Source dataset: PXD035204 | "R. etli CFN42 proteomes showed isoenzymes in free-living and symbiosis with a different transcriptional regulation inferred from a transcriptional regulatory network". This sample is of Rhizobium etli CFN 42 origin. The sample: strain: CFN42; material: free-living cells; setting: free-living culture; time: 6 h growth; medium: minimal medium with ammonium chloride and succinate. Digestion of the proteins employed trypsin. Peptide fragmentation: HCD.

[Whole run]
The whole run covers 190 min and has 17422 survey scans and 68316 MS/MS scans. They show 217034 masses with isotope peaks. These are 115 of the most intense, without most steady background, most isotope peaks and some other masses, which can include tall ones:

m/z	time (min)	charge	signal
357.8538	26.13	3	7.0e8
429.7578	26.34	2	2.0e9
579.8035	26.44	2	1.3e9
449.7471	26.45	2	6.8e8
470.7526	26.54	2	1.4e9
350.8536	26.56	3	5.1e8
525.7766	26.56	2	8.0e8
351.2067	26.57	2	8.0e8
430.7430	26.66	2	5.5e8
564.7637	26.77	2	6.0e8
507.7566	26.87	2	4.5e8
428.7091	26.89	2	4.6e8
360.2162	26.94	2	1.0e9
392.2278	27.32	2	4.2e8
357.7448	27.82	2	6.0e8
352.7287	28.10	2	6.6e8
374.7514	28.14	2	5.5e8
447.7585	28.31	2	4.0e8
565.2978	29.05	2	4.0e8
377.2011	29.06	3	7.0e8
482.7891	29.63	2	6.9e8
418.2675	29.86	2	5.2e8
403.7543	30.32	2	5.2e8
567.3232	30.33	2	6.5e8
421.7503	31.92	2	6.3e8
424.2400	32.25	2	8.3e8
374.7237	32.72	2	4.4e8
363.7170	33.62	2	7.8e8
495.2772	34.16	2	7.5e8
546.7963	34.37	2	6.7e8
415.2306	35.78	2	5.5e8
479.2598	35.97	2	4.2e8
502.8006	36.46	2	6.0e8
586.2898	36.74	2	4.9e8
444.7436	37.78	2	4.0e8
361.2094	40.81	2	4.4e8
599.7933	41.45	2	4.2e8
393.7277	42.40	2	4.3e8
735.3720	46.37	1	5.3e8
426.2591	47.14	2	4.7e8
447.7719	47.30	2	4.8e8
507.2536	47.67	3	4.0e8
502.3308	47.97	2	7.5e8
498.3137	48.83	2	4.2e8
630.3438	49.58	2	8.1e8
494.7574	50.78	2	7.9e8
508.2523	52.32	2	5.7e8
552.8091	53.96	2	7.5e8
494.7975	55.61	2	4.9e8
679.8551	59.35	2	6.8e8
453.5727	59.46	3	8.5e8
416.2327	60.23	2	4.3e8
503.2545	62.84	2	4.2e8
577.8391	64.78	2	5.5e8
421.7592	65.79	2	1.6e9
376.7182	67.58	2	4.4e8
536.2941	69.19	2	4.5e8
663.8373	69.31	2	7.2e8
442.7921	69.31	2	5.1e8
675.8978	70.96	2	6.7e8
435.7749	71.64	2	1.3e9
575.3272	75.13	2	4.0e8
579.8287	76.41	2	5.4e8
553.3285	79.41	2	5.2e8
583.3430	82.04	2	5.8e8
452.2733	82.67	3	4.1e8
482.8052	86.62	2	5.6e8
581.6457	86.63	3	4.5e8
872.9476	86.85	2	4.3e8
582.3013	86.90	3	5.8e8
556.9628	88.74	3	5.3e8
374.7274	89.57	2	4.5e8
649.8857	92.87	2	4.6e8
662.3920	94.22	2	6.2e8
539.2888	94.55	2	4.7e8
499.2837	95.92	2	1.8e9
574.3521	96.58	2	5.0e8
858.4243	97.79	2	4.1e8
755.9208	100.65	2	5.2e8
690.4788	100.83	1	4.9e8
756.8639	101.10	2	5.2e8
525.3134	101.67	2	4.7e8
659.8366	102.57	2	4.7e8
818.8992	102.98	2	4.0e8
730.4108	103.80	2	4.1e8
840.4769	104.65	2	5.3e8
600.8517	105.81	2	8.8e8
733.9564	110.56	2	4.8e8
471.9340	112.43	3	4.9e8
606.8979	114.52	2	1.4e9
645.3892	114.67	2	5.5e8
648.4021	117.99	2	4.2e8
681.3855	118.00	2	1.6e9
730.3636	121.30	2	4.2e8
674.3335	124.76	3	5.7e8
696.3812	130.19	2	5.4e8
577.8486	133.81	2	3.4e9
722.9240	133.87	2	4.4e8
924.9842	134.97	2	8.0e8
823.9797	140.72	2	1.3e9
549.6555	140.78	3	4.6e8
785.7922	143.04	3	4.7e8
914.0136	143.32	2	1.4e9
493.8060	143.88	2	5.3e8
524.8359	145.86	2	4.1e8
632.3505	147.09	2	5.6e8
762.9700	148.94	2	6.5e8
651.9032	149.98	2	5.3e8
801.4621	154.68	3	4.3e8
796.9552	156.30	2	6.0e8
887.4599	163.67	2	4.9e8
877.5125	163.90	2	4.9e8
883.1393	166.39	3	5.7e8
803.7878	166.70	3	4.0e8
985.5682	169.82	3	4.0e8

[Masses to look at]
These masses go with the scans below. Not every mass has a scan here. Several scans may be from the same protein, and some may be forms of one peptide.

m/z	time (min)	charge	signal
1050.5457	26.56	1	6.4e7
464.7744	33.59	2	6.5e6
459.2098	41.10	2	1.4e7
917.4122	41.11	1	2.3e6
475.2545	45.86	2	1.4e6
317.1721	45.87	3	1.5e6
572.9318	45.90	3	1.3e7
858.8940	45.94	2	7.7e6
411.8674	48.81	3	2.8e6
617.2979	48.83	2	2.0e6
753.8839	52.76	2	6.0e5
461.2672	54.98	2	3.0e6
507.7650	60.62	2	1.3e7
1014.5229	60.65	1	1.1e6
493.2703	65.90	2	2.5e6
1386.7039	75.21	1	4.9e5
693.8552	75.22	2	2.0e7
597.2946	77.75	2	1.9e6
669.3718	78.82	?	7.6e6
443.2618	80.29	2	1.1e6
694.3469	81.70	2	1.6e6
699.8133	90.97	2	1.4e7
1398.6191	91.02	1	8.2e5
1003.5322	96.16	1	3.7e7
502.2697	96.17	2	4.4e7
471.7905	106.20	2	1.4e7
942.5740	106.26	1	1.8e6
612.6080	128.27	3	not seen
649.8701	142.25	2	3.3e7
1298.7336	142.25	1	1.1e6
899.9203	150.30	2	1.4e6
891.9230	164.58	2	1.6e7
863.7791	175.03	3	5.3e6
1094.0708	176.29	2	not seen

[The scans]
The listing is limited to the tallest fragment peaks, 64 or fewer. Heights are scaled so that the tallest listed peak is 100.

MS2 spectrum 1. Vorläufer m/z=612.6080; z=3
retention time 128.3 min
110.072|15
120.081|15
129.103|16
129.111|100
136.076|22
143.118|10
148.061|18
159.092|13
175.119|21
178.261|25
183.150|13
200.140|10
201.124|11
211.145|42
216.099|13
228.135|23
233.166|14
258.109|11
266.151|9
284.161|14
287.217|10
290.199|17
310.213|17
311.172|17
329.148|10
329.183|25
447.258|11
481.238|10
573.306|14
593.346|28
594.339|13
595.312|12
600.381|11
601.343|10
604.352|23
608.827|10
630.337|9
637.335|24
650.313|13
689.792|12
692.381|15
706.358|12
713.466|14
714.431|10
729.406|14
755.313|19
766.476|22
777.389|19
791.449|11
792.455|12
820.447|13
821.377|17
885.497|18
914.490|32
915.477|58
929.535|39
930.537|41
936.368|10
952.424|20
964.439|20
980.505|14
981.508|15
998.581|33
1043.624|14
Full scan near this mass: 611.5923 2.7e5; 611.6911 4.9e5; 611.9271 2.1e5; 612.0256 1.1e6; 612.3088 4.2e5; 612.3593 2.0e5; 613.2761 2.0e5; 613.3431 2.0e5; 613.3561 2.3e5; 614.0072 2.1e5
Peak annotations: 175.12 y1 +R | 936.37 y7 | 689.79 y11(2+) | 755.31 y12(2+) +M | 228.14 b3 +GVA | 129.10 a2 | 200.14 a3 | 110.07 Imm-H
Top hit: GVAVMIEAEHMC(+57.02)MAMR
Probability correct: 0.90
Protein: GTP cyclohydrolase 1 (folE, Q2K854)

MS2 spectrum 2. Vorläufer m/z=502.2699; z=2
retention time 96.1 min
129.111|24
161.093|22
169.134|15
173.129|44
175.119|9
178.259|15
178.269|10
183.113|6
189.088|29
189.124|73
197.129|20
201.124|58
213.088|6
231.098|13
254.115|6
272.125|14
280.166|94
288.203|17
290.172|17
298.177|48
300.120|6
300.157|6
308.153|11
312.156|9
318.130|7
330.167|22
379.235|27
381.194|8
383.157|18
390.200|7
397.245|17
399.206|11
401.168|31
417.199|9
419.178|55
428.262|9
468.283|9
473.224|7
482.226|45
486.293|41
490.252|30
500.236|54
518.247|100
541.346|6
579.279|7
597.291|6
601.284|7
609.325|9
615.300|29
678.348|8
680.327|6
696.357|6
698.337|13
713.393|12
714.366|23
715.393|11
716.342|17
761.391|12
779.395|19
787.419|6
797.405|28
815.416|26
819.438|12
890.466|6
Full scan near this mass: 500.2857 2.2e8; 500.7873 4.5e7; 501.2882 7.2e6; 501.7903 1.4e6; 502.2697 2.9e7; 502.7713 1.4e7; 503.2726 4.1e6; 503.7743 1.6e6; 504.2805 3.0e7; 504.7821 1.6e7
Peak annotations: 189.12 y2 +VA | 290.17 y3 +T | 486.29 y5 +PV | 189.09 b2 +TS | 419.18 b4 +TE | 518.25 b5 +V | 615.30 b6 +P | 714.37 b7 +V | 815.42 b8 +T | 468.28 y5-18 | 272.13 b3-18 | 401.17 b4-18 | 500.24 b5-18 | 597.29 b6-18 | 696.36 b7-18 | 797.41 b8-18 | 161.09 a2 | 490.25 a5 | 787.42 a8 | 169.13 int VP-28 | 173.13 int VT-28 | 183.11 int VT-18 | 197.13 int VP | 201.12 int VT | 213.09 int TE-18 | 231.10 int TE | 280.17 int PVT-18 | 298.18 int PVT | 300.12 int STE-18 | 312.16 int TEV-18 | 318.13 int STE | 330.17 int TEV | 397.25 int VPVT | 417.20 int STEV
Top hit: TSTEVPVTVA
Probability correct: 0.99
Protein: Probable organic hydroperoxide resistance (Osmotically inducible) protein (RHE_CH01174, Q2KB07)

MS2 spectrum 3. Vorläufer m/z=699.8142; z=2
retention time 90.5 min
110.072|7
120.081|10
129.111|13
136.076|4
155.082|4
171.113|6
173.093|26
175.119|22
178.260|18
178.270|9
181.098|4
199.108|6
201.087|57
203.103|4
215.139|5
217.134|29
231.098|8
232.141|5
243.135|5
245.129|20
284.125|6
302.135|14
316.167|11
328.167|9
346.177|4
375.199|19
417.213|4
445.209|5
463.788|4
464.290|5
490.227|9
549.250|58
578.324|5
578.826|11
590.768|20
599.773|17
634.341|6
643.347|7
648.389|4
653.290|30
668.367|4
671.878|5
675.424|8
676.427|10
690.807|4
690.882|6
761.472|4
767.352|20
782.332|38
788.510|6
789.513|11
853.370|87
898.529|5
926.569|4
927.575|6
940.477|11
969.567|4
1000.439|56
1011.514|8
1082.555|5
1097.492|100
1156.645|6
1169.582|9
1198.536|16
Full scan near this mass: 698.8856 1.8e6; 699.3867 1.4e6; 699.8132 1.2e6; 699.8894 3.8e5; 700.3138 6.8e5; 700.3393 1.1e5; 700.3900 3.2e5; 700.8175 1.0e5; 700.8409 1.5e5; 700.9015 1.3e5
Peak annotations: 175.12 y1 +R | 375.20 y3 +AE | 490.23 y4 +D | 653.29 y5 +Y | 782.33 y6 +E | 853.37 y7 +A | 1000.44 y8 +F | 1097.49 y9 +P | 549.25 y9(2+) | 1198.54 y10 +T | 599.77 y10(2+) | 201.09 b2 +AE | 302.14 b3 +T | 590.77 y10-18(2+) | 284.13 b3-18 | 173.09 a2 | 690.81 prec-18(2+) | 171.11 int TP-28 | 181.10 int TP-18 | 199.11 int TP | 203.10 int ET-28 | 217.13 int PF-28 | 231.10 int ET | 245.13 int PF | 316.17 int PFA | 328.17 int TPF-18 | 346.18 int TPF | 417.21 int TPFA | 445.21 int PFAE | 120.08 Imm-F | 136.08 Imm-Y
Top hit: AETPFAEYDAER
Probability correct: 0.99
Protein: Adenosine 5'-phosphosulfate reductase (cysH, Q2KB47)

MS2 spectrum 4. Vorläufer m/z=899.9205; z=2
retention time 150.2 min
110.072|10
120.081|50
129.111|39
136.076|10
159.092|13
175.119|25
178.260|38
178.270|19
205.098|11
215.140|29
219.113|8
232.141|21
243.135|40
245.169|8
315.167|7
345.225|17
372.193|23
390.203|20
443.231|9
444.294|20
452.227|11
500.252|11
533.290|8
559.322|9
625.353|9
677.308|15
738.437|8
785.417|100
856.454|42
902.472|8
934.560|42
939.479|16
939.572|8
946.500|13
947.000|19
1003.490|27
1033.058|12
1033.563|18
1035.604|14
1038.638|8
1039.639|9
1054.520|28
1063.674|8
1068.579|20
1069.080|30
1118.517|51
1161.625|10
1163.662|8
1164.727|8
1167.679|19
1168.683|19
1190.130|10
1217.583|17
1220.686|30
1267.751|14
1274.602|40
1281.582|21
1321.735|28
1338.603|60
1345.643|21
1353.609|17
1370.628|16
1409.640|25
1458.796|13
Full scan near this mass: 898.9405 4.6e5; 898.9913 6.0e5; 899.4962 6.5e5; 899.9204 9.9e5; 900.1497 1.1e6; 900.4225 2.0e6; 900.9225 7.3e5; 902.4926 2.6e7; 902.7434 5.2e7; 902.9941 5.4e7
Peak annotations: 175.12 y1 +R | 232.14 y2 +G | 345.23 y3 +L | 444.29 y4 +V | 559.32 y5 +D | 785.42 y7 +PE | 856.45 y8 +A | 1003.49 y9 +M(+15.99) | 1118.52 y10 +D | 1281.58 y11 +Y | 1338.60 y12 +G | 1409.64 y13 +A | 243.14 b2 +EL | 390.20 b3 +F | 1054.52 y10-64 | 1217.58 y11-64 | 1274.60 y12-64 | 1345.64 y13-64 | 372.19 b3-18 | 443.23 b4-18 | 500.25 b5-18 | 215.14 a2 | 219.11 int FA | 120.08 Imm-F | 136.08 Imm-Y
Top hit: ELFAGYDM(+15.99)APEDVLGR
Probability correct: 0.99
Protein: GTP cyclohydrolase 1 (folE, Q2K854)

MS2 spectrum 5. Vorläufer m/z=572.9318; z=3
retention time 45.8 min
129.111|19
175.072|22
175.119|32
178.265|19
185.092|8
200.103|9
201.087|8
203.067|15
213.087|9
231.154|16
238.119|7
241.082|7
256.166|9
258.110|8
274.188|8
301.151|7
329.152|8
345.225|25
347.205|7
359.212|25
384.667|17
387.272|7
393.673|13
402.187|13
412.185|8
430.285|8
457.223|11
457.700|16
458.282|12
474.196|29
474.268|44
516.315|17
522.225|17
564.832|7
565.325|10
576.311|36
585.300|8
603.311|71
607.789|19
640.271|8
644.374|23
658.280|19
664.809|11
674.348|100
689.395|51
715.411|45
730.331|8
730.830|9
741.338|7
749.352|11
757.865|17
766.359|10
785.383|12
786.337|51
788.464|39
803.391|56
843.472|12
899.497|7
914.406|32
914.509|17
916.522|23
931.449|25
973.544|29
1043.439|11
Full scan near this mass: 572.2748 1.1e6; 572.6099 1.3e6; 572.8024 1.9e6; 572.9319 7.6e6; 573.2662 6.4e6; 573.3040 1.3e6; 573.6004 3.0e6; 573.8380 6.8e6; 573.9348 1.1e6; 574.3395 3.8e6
Peak annotations: 175.12 y1 +R | 274.19 y2 +V | 345.23 y3 +A | 474.27 y4 +E | 603.31 y5 +E | 674.35 y6 +A | 803.39 y7 +E | 931.45 y8 +Q | 757.87 y13(2+) | 203.07 b2 +DS | 474.20 b4 +DR | 658.28 b6 +PS | 786.34 b7 +Q | 393.67 b7(2+) | 914.41 b8 +Q | 457.70 b8(2+) | 1043.44 b9 +E | 522.23 b9(2+) | 585.30 y5-18 | 785.38 y7-18 | 457.22 y8-18(2+) | 749.35 y13-17(2+) | 640.27 b6-18 | 384.67 b7-18(2+) | 175.07 a2 | 185.09 int PS | 201.09 int EA | 258.11 int QE
Top hit: DSDRPSQQEAEEAVR
Probability correct: 0.99
Protein: GTP cyclohydrolase 1 (folE, Q2K854)
Probable second peptide in the scan: ETAQAQEVIR, 2+, precursor 572.80. Ions: 387.27 y3 | 516.32 y4 | 644.37 y5 | 715.41 y6 | 843.47 y7 | 914.51 y8

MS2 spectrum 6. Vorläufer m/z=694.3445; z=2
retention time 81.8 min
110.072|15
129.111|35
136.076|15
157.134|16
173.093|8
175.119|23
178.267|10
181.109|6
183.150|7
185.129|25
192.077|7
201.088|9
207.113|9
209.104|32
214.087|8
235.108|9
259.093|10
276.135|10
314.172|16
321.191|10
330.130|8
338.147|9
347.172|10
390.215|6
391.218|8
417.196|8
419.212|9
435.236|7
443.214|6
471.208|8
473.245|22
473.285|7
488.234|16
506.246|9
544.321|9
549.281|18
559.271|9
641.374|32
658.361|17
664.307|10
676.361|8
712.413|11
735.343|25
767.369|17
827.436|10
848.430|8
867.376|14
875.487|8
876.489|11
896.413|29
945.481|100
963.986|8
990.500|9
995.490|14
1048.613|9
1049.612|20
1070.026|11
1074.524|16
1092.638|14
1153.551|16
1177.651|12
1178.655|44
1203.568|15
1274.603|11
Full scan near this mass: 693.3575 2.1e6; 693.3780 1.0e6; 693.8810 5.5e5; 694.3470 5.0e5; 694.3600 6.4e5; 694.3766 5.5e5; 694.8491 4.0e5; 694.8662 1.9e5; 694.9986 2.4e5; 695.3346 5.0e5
Peak annotations: 175.12 y1 +R | 435.24 y3 +PY | 549.28 y4 +N | 664.31 y5 +D | 735.34 y6 +A | 848.43 y7 +I | 945.48 y8 +P | 473.25 y8(2+) | 1074.52 y9 +E | 1203.57 y10 +Q(+0.98) | 1274.60 y11 +A | 185.13 b2 +IA | 314.17 b3 +Q(+0.98) | 443.21 b4 +E | 157.13 a2 | 330.13 int AQ(+0.98)E | 136.08 Imm-Y
Top hit: IAQ(+0.98)EPIADNPYR
Probability correct: 0.99
Protein: Lipoprotein (RHE_PB00160, Q2K283)

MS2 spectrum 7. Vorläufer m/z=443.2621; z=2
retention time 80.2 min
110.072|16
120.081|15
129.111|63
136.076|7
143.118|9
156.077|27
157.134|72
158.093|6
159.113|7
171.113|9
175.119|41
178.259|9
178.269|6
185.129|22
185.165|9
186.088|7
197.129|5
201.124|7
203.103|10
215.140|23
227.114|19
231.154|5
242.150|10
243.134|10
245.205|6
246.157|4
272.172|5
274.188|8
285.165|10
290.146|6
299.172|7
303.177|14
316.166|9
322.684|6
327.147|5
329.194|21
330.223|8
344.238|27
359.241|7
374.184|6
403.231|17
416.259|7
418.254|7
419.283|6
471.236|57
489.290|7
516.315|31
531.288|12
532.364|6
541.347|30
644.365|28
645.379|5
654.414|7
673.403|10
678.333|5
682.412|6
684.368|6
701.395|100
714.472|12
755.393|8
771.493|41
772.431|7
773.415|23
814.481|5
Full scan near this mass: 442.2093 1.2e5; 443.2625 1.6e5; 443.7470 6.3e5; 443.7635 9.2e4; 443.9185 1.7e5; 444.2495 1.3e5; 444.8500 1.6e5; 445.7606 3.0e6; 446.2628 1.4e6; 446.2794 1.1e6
Peak annotations: 175.12 y1 +R | 303.18 y3 +AG | 416.26 y4 +L | 531.29 y5 +D | 644.37 y6 +L | 322.68 y6(2+) | 701.40 y7 +G | 772.43 y8 +A | 185.13 b2 +LA | 242.15 b3 +G | 158.09 y1-17 | 285.17 y3-18 | 684.37 y7-17 | 755.39 y8-17 | 157.13 a2
Top hit: LAGLDLAGR
Probability correct: 0.98
Protein: Adenosine 5'-phosphosulfate reductase (cysH, Q2KB47)

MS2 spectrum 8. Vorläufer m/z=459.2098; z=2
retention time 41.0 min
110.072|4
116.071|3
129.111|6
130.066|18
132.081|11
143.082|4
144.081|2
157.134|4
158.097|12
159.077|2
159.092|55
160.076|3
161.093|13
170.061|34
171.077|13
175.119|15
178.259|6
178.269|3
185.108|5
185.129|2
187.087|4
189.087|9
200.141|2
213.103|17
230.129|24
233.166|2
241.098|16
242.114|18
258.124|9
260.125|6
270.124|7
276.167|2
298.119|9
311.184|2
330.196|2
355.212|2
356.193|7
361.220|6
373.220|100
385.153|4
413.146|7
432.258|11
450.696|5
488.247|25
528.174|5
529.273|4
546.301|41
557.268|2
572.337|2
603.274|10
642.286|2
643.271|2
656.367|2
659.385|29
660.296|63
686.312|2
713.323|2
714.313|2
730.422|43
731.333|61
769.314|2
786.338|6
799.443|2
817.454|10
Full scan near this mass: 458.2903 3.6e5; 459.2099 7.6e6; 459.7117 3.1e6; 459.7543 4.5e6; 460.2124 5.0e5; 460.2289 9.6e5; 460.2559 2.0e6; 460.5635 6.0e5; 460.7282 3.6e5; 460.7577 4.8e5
Peak annotations: 175.12 y1 +R | 276.17 y2 +T | 373.22 y3 +P | 488.25 y4 +D | 603.27 y5 +D | 660.30 y6 +G | 731.33 y7 +A | 258.12 b2 +WA | 355.21 y3-18 | 356.19 y3-17 | 642.29 y6-18 | 643.27 y6-17 | 713.32 y7-18 | 714.31 y7-17 | 230.13 a2 | 450.70 prec-17(2+) | 159.09 Imm-W
Top hit: WAGDDPTR
Probability correct: 0.99
Protein: GTP cyclohydrolase 1 (folE, Q2K854)
Probable second peptide in the scan: TSALNASVR, 2+, precursor 459.75. Ions: 189.09 b2 | 260.13 b3 | 361.22 y3 | 432.26 y4 | 546.30 y5 | 659.39 y6 | 730.42 y7 | 817.45 y8

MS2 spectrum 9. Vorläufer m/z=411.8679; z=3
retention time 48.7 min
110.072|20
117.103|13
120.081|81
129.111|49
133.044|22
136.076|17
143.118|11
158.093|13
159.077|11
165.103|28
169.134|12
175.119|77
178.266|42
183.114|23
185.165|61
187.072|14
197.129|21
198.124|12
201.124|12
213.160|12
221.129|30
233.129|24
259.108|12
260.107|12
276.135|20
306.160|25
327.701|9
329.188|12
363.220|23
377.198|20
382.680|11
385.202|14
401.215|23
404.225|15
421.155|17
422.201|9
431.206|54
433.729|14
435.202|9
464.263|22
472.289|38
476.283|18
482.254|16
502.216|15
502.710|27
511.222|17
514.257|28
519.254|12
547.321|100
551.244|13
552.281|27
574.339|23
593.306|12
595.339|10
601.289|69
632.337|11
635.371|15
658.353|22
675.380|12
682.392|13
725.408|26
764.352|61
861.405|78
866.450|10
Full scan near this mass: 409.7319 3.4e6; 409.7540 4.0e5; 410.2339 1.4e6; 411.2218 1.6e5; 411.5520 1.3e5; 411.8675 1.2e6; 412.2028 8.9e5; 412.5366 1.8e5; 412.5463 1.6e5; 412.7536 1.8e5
Peak annotations: 175.12 y1 +R | 306.16 y2 +M | 377.20 y3 +A | 514.26 y4 +H | 601.29 y5 +S | 764.35 y6 +Y | 382.68 y6(2+) | 861.41 y7 +P | 431.21 y7(2+) | 511.22 y8(2+) +C(+57.02) | 213.16 b2 +IV | 158.09 y1-17 | 422.20 y7-18(2+) | 502.22 y8-18(2+) | 502.71 y8-17(2+) | 185.17 a2 | 421.16 int C(+57.02)PY | 110.07 Imm-H | 133.04 Imm-C(cam) | 136.08 Imm-Y
Top hit: IVC(+57.02)PYSHAMR
Probability correct: 0.99
Protein: Probable organic hydroperoxide resistance (Osmotically inducible) protein (RHE_CH01174, Q2KB07)

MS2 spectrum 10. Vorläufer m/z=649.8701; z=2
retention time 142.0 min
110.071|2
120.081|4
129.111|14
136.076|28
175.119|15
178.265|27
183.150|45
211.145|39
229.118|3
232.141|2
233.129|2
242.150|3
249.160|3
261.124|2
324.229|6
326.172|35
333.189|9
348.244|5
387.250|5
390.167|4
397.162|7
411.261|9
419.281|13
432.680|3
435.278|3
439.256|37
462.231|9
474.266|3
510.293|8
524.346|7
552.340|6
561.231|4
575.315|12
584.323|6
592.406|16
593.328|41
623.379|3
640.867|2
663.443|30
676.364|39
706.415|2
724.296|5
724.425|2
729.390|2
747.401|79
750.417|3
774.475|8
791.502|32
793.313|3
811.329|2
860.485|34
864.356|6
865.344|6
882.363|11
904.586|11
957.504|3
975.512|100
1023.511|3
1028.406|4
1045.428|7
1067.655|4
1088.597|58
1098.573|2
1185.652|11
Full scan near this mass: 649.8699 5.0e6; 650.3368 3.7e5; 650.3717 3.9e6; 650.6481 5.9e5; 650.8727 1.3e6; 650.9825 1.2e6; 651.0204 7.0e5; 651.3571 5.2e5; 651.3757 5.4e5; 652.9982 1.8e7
Peak annotations: 175.12 y1 +R | 232.14 y2 +G | 333.19 y3 +T | 462.23 y4 +E | 575.32 y5 +L | 676.36 y6 +T | 747.40 y7 +A | 860.49 y8 +I | 975.51 y9 +D | 1088.60 y10 +I | 1185.65 y11 +P | 593.33 y11(2+) | 211.15 b2 +LP | 324.23 b3 +I | 439.26 b4 +D | 552.34 b5 +I | 623.38 b6 +A | 724.43 b7 +T | 729.39 y7-18 | 957.50 y9-18 | 584.32 y11-18(2+) | 706.42 b7-18 | 183.15 a2 | 411.26 a4 | 524.35 a5 | 640.87 prec-18(2+) | 229.12 int ID | 326.17 int PID | 510.29 int PIDIA
Top hit: LPIDIATLETGR
Probability correct: 0.99
Protein: Adenosine 5'-phosphosulfate reductase (cysH, Q2KB47)

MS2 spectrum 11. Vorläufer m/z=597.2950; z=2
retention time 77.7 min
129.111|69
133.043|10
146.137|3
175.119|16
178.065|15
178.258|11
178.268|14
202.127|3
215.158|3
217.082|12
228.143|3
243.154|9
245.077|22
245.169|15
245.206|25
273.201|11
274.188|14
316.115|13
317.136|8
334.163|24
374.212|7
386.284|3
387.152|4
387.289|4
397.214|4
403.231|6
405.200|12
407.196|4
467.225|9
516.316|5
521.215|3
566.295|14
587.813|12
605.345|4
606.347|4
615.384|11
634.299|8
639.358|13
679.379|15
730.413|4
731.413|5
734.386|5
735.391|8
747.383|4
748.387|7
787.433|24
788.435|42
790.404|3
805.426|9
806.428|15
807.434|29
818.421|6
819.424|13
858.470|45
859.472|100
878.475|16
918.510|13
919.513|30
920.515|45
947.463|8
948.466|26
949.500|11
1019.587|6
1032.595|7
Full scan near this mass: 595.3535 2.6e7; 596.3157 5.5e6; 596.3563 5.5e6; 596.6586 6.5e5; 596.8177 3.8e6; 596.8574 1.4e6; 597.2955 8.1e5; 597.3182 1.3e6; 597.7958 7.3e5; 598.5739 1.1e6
Peak annotations: 175.12 y1 +R | 467.23 y3 +YE | 566.30 y4 +V | 679.38 y5 +I | 807.43 y6 +Q | 878.48 y7 +A | 245.08 b2 +DE | 316.12 b3 +A | 387.15 b4 +A | 790.40 y6-17 | 217.08 a2
Top hit: DEAAQIVYER
Probability correct: 0.99
Protein: Probable dehalogenase protein (RHE_PF00342, Q2JYV4)

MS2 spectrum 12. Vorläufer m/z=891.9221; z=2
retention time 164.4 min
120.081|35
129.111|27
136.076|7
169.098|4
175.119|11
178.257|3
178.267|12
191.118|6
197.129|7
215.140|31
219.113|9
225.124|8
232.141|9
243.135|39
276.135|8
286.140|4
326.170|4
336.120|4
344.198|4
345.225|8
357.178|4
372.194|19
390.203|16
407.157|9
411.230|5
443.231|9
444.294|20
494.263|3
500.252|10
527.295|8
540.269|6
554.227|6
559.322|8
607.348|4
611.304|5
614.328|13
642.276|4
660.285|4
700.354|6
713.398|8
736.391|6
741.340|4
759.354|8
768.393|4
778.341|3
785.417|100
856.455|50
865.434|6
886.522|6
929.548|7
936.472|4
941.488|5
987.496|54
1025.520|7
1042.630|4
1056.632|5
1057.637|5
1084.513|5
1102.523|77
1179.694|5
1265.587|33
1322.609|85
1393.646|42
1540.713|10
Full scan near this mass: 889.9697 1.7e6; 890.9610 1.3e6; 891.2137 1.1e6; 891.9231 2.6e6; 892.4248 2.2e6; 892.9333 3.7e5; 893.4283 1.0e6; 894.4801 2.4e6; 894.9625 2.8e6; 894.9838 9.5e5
Against scan 4, this peptide measures about 16.00 Da lighter. Recurring here: scan 4's b3, y1, y2, y3, y4, y5, y7 and y8. Shifted by that mass: scan 4's y9 to 987.50, y10 to 1102.52, y11 to 1265.59, y12 to 1322.61, y13 to 1393.65.
Peak annotations: 175.12 y1 +R | 232.14 y2 +G | 345.23 y3 +L | 444.29 y4 +V | 559.32 y5 +D | 785.42 y7 +PE | 856.46 y8 +A | 987.50 y9 +M | 1102.52 y10 +D | 1265.59 y11 +Y | 1322.61 y12 +G | 1393.65 y13 +A | 1540.71 y14 +F | 243.14 b2 +EL | 390.20 b3 +F | 768.39 y7-17 | 1084.51 y10-18 | 225.12 b2-18 | 372.19 b3-18 | 443.23 b4-18 | 500.25 b5-18 | 778.34 b7-18 | 215.14 a2 | 169.10 int AP | 191.12 int FA-28 | 219.11 int FA | 276.14 int FAG | 336.12 int GYD | 407.16 int AGYD | 611.30 int PEDVLG | 120.08 Imm-F | 136.08 Imm-Y
Top hit: ELFAGYDMAPEDVLGR
Probability correct: 0.99
Protein: GTP cyclohydrolase 1 (folE, Q2K854)

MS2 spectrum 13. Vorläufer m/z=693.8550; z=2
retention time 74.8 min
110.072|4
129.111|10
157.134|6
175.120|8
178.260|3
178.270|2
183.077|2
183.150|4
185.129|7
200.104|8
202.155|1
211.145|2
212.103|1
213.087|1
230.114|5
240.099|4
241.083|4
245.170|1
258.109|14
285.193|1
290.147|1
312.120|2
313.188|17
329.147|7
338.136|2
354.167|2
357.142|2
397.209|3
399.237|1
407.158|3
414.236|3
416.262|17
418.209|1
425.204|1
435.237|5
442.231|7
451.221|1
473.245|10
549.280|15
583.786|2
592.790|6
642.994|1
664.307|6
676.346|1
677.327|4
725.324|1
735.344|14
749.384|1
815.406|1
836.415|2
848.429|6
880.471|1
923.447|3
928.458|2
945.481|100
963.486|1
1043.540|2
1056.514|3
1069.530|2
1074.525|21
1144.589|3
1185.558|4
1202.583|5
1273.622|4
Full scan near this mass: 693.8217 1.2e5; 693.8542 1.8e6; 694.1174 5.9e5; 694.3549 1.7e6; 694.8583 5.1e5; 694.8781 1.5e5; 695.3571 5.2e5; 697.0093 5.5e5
Compared with scan 6, this peptide measures about 0.98 Da lighter. The peaks in common include that scan's y3, y4, y5, y6, y7, y8, y8(2+) and y9. Shifted by that mass: that scan's b3 to 313.19, b4 to 442.23, y10 to 1202.58, y11 to 1273.62.
Peak annotations: 175.12 y1 +R | 435.24 y3 +PY | 549.28 y4 +N | 664.31 y5 +D | 735.34 y6 +A | 848.43 y7 +I | 945.48 y8 +P | 473.25 y8(2+) | 1074.53 y9 +E | 1202.58 y10 +Q | 1273.62 y11 +A | 185.13 b2 +IA | 313.19 b3 +Q | 442.23 b4 +E | 418.21 y3-17 | 928.46 y8-17 | 1056.51 y9-18 | 1185.56 y10-17 | 592.79 y10-18(2+) | 425.20 b4-17 | 157.13 a2 | 285.19 a3 | 414.24 a4 | 183.15 int PI-28 | 200.10 int AQ | 211.15 int PI | 212.10 int NP | 230.11 int QE-28 | 240.10 int QE-18 | 258.11 int QE | 329.15 int AQE | 397.21 int PIAD
Top hit: IAQEPIADNPYR
Probability correct: 0.99
Protein: Lipoprotein (RHE_PB00160, Q2K283)

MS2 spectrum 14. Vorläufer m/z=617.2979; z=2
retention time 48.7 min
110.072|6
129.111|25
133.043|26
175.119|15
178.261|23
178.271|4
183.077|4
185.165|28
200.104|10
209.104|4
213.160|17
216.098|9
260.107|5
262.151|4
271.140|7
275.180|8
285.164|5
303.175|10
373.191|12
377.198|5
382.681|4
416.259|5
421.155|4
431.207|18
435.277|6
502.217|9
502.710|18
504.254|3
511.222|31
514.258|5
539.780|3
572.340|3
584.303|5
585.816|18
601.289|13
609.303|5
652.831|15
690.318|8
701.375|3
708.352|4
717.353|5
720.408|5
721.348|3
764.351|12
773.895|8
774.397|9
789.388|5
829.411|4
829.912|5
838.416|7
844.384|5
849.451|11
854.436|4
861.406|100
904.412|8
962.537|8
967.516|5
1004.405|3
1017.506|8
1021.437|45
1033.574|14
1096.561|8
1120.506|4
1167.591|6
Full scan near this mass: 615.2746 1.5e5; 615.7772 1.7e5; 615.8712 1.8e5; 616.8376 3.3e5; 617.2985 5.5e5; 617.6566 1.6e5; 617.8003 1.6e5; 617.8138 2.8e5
Same neutral mass as scan 9, in a different charge state and at about the same time. The peaks in common include that scan's y3, y4, y5, y6, y6(2+), y7, y7(2+) and y8(2+).
Peak annotations: 175.12 y1 +R | 377.20 y3 +AM | 514.26 y4 +H | 601.29 y5 +S | 764.35 y6 +Y | 382.68 y6(2+) | 861.41 y7 +P | 431.21 y7(2+) | 1021.44 y8 +C(+57.02) | 511.22 y8(2+) | 1120.51 y9 +V | 213.16 b2 +IV | 373.19 b3 +C(+57.02) | 844.38 y7-17 | 1004.41 y8-17 | 502.22 y8-18(2+) | 502.71 y8-17(2+) | 185.17 a2 | 209.10 int HA | 260.11 int VC(+57.02) | 421.16 int C(+57.02)PY | 110.07 Imm-H | 133.04 Imm-C(cam)
Top hit: IVC(+57.02)PYSHAMR
Probability correct: 0.99
Protein: Probable organic hydroperoxide resistance (Osmotically inducible) protein (RHE_CH01174, Q2KB07)

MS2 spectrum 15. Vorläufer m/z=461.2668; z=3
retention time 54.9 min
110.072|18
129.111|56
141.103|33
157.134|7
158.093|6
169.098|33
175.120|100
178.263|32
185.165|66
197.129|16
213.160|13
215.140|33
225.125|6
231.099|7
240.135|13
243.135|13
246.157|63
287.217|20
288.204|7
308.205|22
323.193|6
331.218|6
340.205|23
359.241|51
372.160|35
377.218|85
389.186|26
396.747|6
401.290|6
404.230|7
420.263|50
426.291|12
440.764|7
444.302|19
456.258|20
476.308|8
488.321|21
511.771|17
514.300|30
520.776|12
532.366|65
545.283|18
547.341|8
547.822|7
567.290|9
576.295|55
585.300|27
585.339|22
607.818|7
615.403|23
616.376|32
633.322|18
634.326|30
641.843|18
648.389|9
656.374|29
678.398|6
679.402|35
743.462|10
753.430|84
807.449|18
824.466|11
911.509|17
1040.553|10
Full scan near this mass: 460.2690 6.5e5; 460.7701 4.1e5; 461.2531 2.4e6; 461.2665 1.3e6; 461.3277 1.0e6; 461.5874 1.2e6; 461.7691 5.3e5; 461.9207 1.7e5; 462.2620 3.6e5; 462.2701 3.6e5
Peak annotations: nothing assigned
Top hit: none found
Seems to contain ions of: VIEEGTHQSLIR, 3+, precursor 461.25. Ions: 175.12 y1 | 213.16 b2 | 288.20 y2 | 401.29 y3 | 488.32 y4 | 616.38 y5 | 911.51 y8 | 1040.55 y9

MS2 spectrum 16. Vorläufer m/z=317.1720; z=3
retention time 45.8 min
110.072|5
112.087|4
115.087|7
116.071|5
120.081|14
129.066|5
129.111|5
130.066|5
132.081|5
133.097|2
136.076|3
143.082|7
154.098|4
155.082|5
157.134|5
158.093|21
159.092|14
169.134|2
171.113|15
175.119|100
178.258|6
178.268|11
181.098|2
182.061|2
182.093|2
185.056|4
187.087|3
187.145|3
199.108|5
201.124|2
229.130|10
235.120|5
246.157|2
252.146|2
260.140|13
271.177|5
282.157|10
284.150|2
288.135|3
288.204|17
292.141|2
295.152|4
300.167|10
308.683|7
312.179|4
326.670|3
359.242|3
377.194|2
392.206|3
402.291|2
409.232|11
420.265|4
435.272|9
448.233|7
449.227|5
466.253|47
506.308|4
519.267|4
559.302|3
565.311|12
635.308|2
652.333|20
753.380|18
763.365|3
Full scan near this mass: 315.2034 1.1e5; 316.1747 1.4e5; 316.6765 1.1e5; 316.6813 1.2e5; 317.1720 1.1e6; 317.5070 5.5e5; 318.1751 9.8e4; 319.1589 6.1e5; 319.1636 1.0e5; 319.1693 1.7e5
Peak annotations: 175.12 y1 +R | 312.18 y2 +H | 409.23 y3 +P | 466.25 y4 +G | 652.33 y5 +W | 326.67 y5(2+) | 753.38 y6 +T | 377.19 y6(2+) | 284.15 y7(3+) +P | 158.09 y1-17 | 295.15 y2-17 | 392.21 y3-17 | 449.23 y4-17 | 635.31 y5-17 | 169.13 a2 | 155.08 int GP | 171.11 int PT-28 | 181.10 int PT-18 | 199.11 int PT | 235.12 int PH | 260.14 int TW-28 | 288.14 int TW | 292.14 int GPH | 110.07 Imm-H | 112.09 Imm-R-17 | 159.09 Imm-W
Top hit: VPTWGPHR
Probability correct: 0.99
Protein: Probable dehalogenase protein (RHE_PF00342, Q2JYV4)

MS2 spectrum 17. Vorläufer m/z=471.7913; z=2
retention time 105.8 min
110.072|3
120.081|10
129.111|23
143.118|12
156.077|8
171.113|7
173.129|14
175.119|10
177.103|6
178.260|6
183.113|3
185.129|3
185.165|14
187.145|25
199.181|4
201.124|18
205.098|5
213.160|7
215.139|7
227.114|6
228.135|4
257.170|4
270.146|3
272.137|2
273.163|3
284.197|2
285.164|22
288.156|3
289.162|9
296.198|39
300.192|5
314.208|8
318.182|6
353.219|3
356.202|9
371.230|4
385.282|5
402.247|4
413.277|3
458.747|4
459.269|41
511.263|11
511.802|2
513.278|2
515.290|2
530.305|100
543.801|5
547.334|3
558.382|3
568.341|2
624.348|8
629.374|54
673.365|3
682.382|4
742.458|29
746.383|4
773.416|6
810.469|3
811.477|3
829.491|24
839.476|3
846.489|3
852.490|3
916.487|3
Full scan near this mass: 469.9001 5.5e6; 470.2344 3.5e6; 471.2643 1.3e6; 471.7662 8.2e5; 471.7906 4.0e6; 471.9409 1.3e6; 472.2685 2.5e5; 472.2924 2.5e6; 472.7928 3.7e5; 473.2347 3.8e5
Peak annotations: 175.12 y1 +R | 289.16 y3 +GG | 402.25 y4 +L | 459.27 y5 +G | 530.31 y6 +A | 629.37 y7 +V | 742.46 y8 +L | 829.49 y9 +S | 201.12 b2 +LS | 314.21 b3 +L | 413.28 b4 +V | 272.14 y3-17 | 513.28 y6-17 | 811.48 y9-18 | 183.11 b2-18 | 296.20 b3-18 | 173.13 a2 | 385.28 a4 | 143.12 int VA-28 | 171.11 int VA | 185.17 int LV-28 | 213.16 int LV | 228.14 int VAG | 284.20 int LVA | 300.19 int SLV | 371.23 int SLVA
Top hit: LSLVAGLGGR
Probability correct: 0.99
Protein: Adenosine 5'-phosphosulfate reductase (cysH, Q2KB47)

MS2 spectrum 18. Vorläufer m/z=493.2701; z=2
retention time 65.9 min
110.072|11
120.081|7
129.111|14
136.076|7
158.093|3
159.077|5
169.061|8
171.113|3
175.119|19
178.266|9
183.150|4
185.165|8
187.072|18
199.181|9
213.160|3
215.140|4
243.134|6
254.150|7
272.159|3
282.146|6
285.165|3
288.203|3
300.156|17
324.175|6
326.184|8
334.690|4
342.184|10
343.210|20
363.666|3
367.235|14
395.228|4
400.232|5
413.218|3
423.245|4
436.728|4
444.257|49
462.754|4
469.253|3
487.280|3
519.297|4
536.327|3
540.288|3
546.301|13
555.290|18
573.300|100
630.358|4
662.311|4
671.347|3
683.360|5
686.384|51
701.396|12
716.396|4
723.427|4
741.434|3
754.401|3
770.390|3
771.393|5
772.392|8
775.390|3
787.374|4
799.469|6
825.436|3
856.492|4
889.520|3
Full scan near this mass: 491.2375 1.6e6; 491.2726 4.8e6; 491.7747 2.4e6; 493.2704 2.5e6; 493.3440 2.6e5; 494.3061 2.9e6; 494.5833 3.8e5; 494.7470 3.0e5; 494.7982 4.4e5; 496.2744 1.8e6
Peak annotations: 175.12 y1 +R | 343.21 y3 +PA | 444.26 y4 +T | 573.30 y5 +E | 686.38 y6 +I | 799.47 y7 +L | 856.49 y8 +G | 187.07 b2 +EG | 300.16 b3 +L | 158.09 y1-17 | 326.18 y3-17 | 555.29 y5-18 | 334.69 y6-18(2+) | 169.06 b2-18 | 282.15 b3-18 | 395.23 b4-18 | 159.08 a2 | 272.16 a3 | 171.11 int GL | 215.14 int IE-28 | 243.13 int IE
Top hit: EGLIETPAR
Probability correct: 0.99
Protein: GTP cyclohydrolase 1 (folE, Q2K854)

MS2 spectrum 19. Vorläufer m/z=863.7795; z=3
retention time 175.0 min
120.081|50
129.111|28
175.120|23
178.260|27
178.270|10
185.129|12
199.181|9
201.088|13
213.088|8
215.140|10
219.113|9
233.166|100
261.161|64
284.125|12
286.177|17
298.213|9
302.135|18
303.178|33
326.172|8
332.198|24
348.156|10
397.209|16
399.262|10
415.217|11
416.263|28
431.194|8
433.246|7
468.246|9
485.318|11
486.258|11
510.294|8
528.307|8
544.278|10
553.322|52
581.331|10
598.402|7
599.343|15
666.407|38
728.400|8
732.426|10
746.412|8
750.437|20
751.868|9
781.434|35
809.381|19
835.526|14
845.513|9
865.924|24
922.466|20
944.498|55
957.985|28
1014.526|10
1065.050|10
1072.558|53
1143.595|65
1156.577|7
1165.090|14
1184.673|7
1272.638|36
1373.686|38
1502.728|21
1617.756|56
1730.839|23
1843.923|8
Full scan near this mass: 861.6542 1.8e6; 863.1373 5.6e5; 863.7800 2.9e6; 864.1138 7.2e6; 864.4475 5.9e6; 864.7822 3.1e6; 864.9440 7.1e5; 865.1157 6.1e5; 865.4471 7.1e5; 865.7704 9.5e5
Peak annotations: 175.12 y1 +R | 303.18 y2 +Q | 416.26 y3 +I | 553.32 y4 +H | 666.41 y5 +I | 781.43 y6 +D | 944.50 y7 +Y | 1072.56 y8 +Q | 1143.60 y9 +A | 1272.64 y10 +E | 1373.69 y11 +T | 1502.73 y12 +E | 751.87 y12(2+) | 1617.76 y13 +D | 809.38 y13(2+) | 1730.84 y14 +I | 865.92 y14(2+) | 1843.92 y15 +L | 922.47 y15(2+) | 957.99 y16(2+) +A | 1014.53 y17(2+) +L | 1065.05 y18(2+) +T | 1165.09 y20(2+) +AE | 261.16 b2 +LF | 332.20 b3 +A | 746.41 b7 | 1156.58 y20-17(2+) | 544.28 b5-18 | 728.40 b7-18 | 233.17 a2 | 185.13 int LA | 201.09 int AE | 215.14 int TL | 219.11 int FA | 284.13 int AET-18 | 286.18 int TLA | 298.21 int LAL | 302.14 int AET | 348.16 int FAE | 399.26 int TLAL | 415.22 int AETL | 120.08 Imm-F
Top hit: LFAETLALIDETEAQYDIHIQR
Probability correct: 0.99
Protein: Adenosine 5'-phosphosulfate reductase (cysH, Q2KB47)

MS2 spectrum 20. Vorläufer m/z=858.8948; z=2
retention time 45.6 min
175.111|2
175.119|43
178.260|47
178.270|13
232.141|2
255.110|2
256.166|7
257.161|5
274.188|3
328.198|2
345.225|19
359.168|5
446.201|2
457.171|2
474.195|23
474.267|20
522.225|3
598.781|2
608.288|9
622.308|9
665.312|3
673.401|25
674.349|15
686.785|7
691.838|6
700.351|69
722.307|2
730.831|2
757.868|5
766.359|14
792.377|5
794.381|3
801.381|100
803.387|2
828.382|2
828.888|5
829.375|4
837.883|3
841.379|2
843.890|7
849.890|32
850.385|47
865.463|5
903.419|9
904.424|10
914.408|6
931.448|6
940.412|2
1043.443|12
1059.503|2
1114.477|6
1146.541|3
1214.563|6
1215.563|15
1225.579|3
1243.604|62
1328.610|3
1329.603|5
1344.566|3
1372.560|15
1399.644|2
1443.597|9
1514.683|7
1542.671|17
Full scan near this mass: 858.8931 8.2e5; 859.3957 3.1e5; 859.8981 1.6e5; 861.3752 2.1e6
Same neutral mass as scan 5, at another charge and at about the same time. The peaks in common include that scan's y1, y2, y3, y4, y6, y7, y8 and y13(2+).
Peak annotations: 175.12 y1 +R | 274.19 y2 +V | 345.23 y3 +A | 474.27 y4 +E | 674.35 y6 +AE | 803.39 y7 +E | 931.45 y8 +Q | 1059.50 y9 +Q | 1146.54 y10 +S | 1243.60 y11 +P | 700.35 y12(2+) +R | 757.87 y13(2+) +D | 801.38 y14(2+) +S | 474.20 b4 | 1043.44 b9 | 522.23 b9(2+) | 1114.48 b10 +A | 1372.56 b12 +EE | 686.79 b12(2+) | 1443.60 b13 +A | 722.31 b13(2+) | 1542.67 b14 +V | 257.16 y2-17 | 328.20 y3-17 | 1225.58 y11-18 | 691.84 y12-17(2+) | 792.38 y14-18(2+) | 457.17 b4-17 | 446.20 a4 | 1344.57 a12 | 1514.68 a14 | 849.89 prec-18(2+) | 850.39 prec-17(2+) | 359.17 int SDR
Top hit: DSDRPSQQEAEEAVR
Probability correct: 0.99
Protein: GTP cyclohydrolase 1 (folE, Q2K854)

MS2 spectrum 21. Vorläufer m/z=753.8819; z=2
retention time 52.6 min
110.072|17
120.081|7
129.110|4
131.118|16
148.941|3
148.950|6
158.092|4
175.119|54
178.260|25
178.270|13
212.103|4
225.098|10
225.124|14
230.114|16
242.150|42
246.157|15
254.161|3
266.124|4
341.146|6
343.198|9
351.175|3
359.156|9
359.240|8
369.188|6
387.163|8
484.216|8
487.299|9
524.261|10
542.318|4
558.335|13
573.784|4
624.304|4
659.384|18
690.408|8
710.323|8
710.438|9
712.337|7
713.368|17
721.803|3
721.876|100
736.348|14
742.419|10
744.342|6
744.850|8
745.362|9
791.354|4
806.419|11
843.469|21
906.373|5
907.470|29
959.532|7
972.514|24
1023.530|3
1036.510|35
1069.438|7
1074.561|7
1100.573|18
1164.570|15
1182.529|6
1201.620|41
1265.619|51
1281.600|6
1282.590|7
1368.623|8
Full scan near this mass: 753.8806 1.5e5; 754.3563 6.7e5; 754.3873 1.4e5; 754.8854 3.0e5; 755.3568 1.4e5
Peak annotations: 175.12 y1 +R | 246.16 y2 +A | 359.24 y3 +I | 487.30 y4 +Q | 558.34 y5 +A | 659.38 y6 +T | 806.42 y7 +M(+15.99) | 907.47 y8 +T | 1036.51 y9 +E | 1164.57 y10 +Q | 1265.62 y11 +T | 242.15 b2 +LQ | 343.20 b3 +T | 158.09 y1-17 | 742.42 y7-64 | 843.47 y8-64 | 972.51 y9-64 | 1100.57 y10-64 | 573.78 y10-18(2+) | 1201.62 y11-64 | 624.30 y11-18(2+) | 225.12 b2-17 | 341.15 int TQE-18 | 359.16 int TQE
Top hit: LQTQETM(+15.99)TAQIAR
Probability correct: 0.99
Protein: GTP cyclohydrolase 1 (folE, Q2K854)

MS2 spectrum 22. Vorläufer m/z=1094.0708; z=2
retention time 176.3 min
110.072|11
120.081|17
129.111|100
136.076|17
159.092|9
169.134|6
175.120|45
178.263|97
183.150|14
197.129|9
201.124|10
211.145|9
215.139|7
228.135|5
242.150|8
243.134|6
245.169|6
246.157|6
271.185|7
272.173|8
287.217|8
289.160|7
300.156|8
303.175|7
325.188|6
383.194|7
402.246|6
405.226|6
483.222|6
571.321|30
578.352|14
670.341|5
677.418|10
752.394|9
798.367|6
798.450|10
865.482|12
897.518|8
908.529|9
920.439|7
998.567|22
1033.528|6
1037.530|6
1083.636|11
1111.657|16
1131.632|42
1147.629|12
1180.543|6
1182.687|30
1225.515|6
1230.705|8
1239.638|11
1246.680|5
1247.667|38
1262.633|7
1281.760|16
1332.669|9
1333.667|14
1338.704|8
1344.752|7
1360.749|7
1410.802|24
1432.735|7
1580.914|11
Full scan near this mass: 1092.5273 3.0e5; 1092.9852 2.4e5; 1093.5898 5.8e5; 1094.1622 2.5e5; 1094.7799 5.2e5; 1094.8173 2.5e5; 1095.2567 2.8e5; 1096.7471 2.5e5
Peak annotations: 175.12 y1 +R | 571.32 y5 | 798.45 y7 +NI | 897.52 y8 +V | 998.57 y9 +T | 1111.66 y10 +L | 1182.69 y11 +A | 1281.76 y12 +V | 1410.80 y13 +E | 1580.91 y15 +GI | 300.16 int GIE | 325.19 int NIP | 120.08 Imm-F
Top hit: EDGTGFGIEVALTVNIPGLER
Probability correct: 0.99
Protein: Probable organic hydroperoxide resistance (Osmotically inducible) protein (RHE_CH01174, Q2KB07)

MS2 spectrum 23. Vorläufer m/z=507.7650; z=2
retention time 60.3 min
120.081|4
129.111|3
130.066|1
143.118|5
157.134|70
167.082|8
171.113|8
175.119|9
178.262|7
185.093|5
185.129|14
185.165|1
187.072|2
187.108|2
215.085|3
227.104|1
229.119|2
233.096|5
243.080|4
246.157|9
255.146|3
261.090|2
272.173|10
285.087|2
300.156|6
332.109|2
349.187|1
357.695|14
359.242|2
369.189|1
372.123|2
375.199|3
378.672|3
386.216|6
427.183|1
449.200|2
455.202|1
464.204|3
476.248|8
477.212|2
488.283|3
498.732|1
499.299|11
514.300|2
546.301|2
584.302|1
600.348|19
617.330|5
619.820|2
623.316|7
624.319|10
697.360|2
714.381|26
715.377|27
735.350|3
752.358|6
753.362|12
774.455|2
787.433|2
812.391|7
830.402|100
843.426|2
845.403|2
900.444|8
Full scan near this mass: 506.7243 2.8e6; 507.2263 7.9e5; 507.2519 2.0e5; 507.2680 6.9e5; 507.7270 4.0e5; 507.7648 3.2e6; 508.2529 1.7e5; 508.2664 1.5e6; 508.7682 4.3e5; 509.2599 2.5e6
Peak annotations: 175.12 y1 +R | 272.17 y2 +P | 386.22 y3 +N | 499.30 y4 +L | 600.35 y5 +T | 715.38 y6 +D | 830.40 y7 +D | 185.13 b2 +AI | 300.16 b3 +D | 255.15 y2-17 | 369.19 y3-17 | 697.36 y6-18 | 349.19 y6-18(2+) | 812.39 y7-18 | 157.13 a2 | 229.12 int ID | 332.11 int DDT
Top hit: AIDDTLNPR
Probability correct: 0.99
Protein: GTP cyclohydrolase 1 (folE, Q2K854)
Probable second peptide in the scan: EMEFTEAR, 2+, precursor 506.72. Ions: 246.16 y2 | 261.09 b2 | 375.20 y3 | 476.25 y4 | 623.32 y5 | 752.36 y6

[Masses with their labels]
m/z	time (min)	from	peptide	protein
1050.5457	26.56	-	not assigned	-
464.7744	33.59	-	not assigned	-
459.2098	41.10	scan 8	WAGDDPTR	folE
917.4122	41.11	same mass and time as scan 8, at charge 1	WAGDDPTR	folE
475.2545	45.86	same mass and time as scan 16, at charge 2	VPTWGPHR	Probable dehalogenase protein (Q2JYV4)
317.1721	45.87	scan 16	VPTWGPHR	Probable dehalogenase protein (Q2JYV4)
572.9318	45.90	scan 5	DSDRPSQQEAEEAVR	folE
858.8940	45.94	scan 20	DSDRPSQQEAEEAVR	folE
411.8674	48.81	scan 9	IVC(+57.02)PYSHAMR	Probable organic hydroperoxide resistance (Osmotically inducible) protein (Q2KB07)
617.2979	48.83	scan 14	IVC(+57.02)PYSHAMR	Probable organic hydroperoxide resistance (Osmotically inducible) protein (Q2KB07)
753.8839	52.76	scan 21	LQTQETM(+15.99)TAQIAR	folE
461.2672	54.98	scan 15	not assigned	-
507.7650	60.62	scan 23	AIDDTLNPR	folE
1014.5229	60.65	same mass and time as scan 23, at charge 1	AIDDTLNPR	folE
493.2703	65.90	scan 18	EGLIETPAR	folE
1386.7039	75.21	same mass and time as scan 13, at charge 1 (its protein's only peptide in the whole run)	IAQEPIADNPYR	Lipoprotein (Q2K283) (rests on one peptide)
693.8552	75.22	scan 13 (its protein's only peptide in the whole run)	IAQEPIADNPYR	Lipoprotein (Q2K283) (rests on one peptide)
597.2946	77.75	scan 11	DEAAQIVYER	Probable dehalogenase protein (Q2JYV4)
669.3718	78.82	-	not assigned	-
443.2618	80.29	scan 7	LAGLDLAGR	cysH
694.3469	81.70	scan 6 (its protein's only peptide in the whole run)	IAQ(+0.98)EPIADNPYR	Lipoprotein (Q2K283) (rests on one peptide)
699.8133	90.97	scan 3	AETPFAEYDAER	cysH
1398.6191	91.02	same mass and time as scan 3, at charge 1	AETPFAEYDAER	cysH
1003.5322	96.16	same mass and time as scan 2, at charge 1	TSTEVPVTVA	Probable organic hydroperoxide resistance (Osmotically inducible) protein (Q2KB07)
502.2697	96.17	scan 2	TSTEVPVTVA	Probable organic hydroperoxide resistance (Osmotically inducible) protein (Q2KB07)
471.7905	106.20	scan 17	LSLVAGLGGR	cysH
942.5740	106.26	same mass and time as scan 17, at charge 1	LSLVAGLGGR	cysH
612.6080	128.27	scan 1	GVAVMIEAEHMC(+57.02)MAMR	folE
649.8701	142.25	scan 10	LPIDIATLETGR	cysH
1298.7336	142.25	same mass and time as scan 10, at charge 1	LPIDIATLETGR	cysH
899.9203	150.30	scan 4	ELFAGYDM(+15.99)APEDVLGR	folE
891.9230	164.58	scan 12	ELFAGYDMAPEDVLGR	folE
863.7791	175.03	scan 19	LFAETLALIDETEAQYDIHIQR	cysH
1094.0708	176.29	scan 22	EDGTGFGIEVALTVNIPGLER	Probable organic hydroperoxide resistance (Osmotically inducible) protein (Q2KB07)

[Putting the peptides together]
- Scans 1, 4, 5, 8, 12, 18, 20, 21 and 23: 7 peptides of GTP cyclohydrolase 1 (folE, Q2K854). These scans cover residues 14-28, 33-49, 56-71 and 132-169 of its 204 residues.
- Scans 2, 9, 14 and 22: 3 peptides of Probable organic hydroperoxide resistance (Osmotically inducible) protein (RHE_CH01174, Q2KB07). These scans cover residues 89-109 and 121-140 of its 140 residues.
- Scans 3, 7, 10, 17 and 19: 5 peptides of Adenosine 5'-phosphosulfate reductase (cysH, Q2KB47). These scans cover residues 16-34, 57-90 and 152-163 of its 245 residues.
- Scans 11 and 16: 2 peptides of Probable dehalogenase protein (RHE_PF00342, Q2JYV4). These scans cover residues 82-99 of its 222 residues.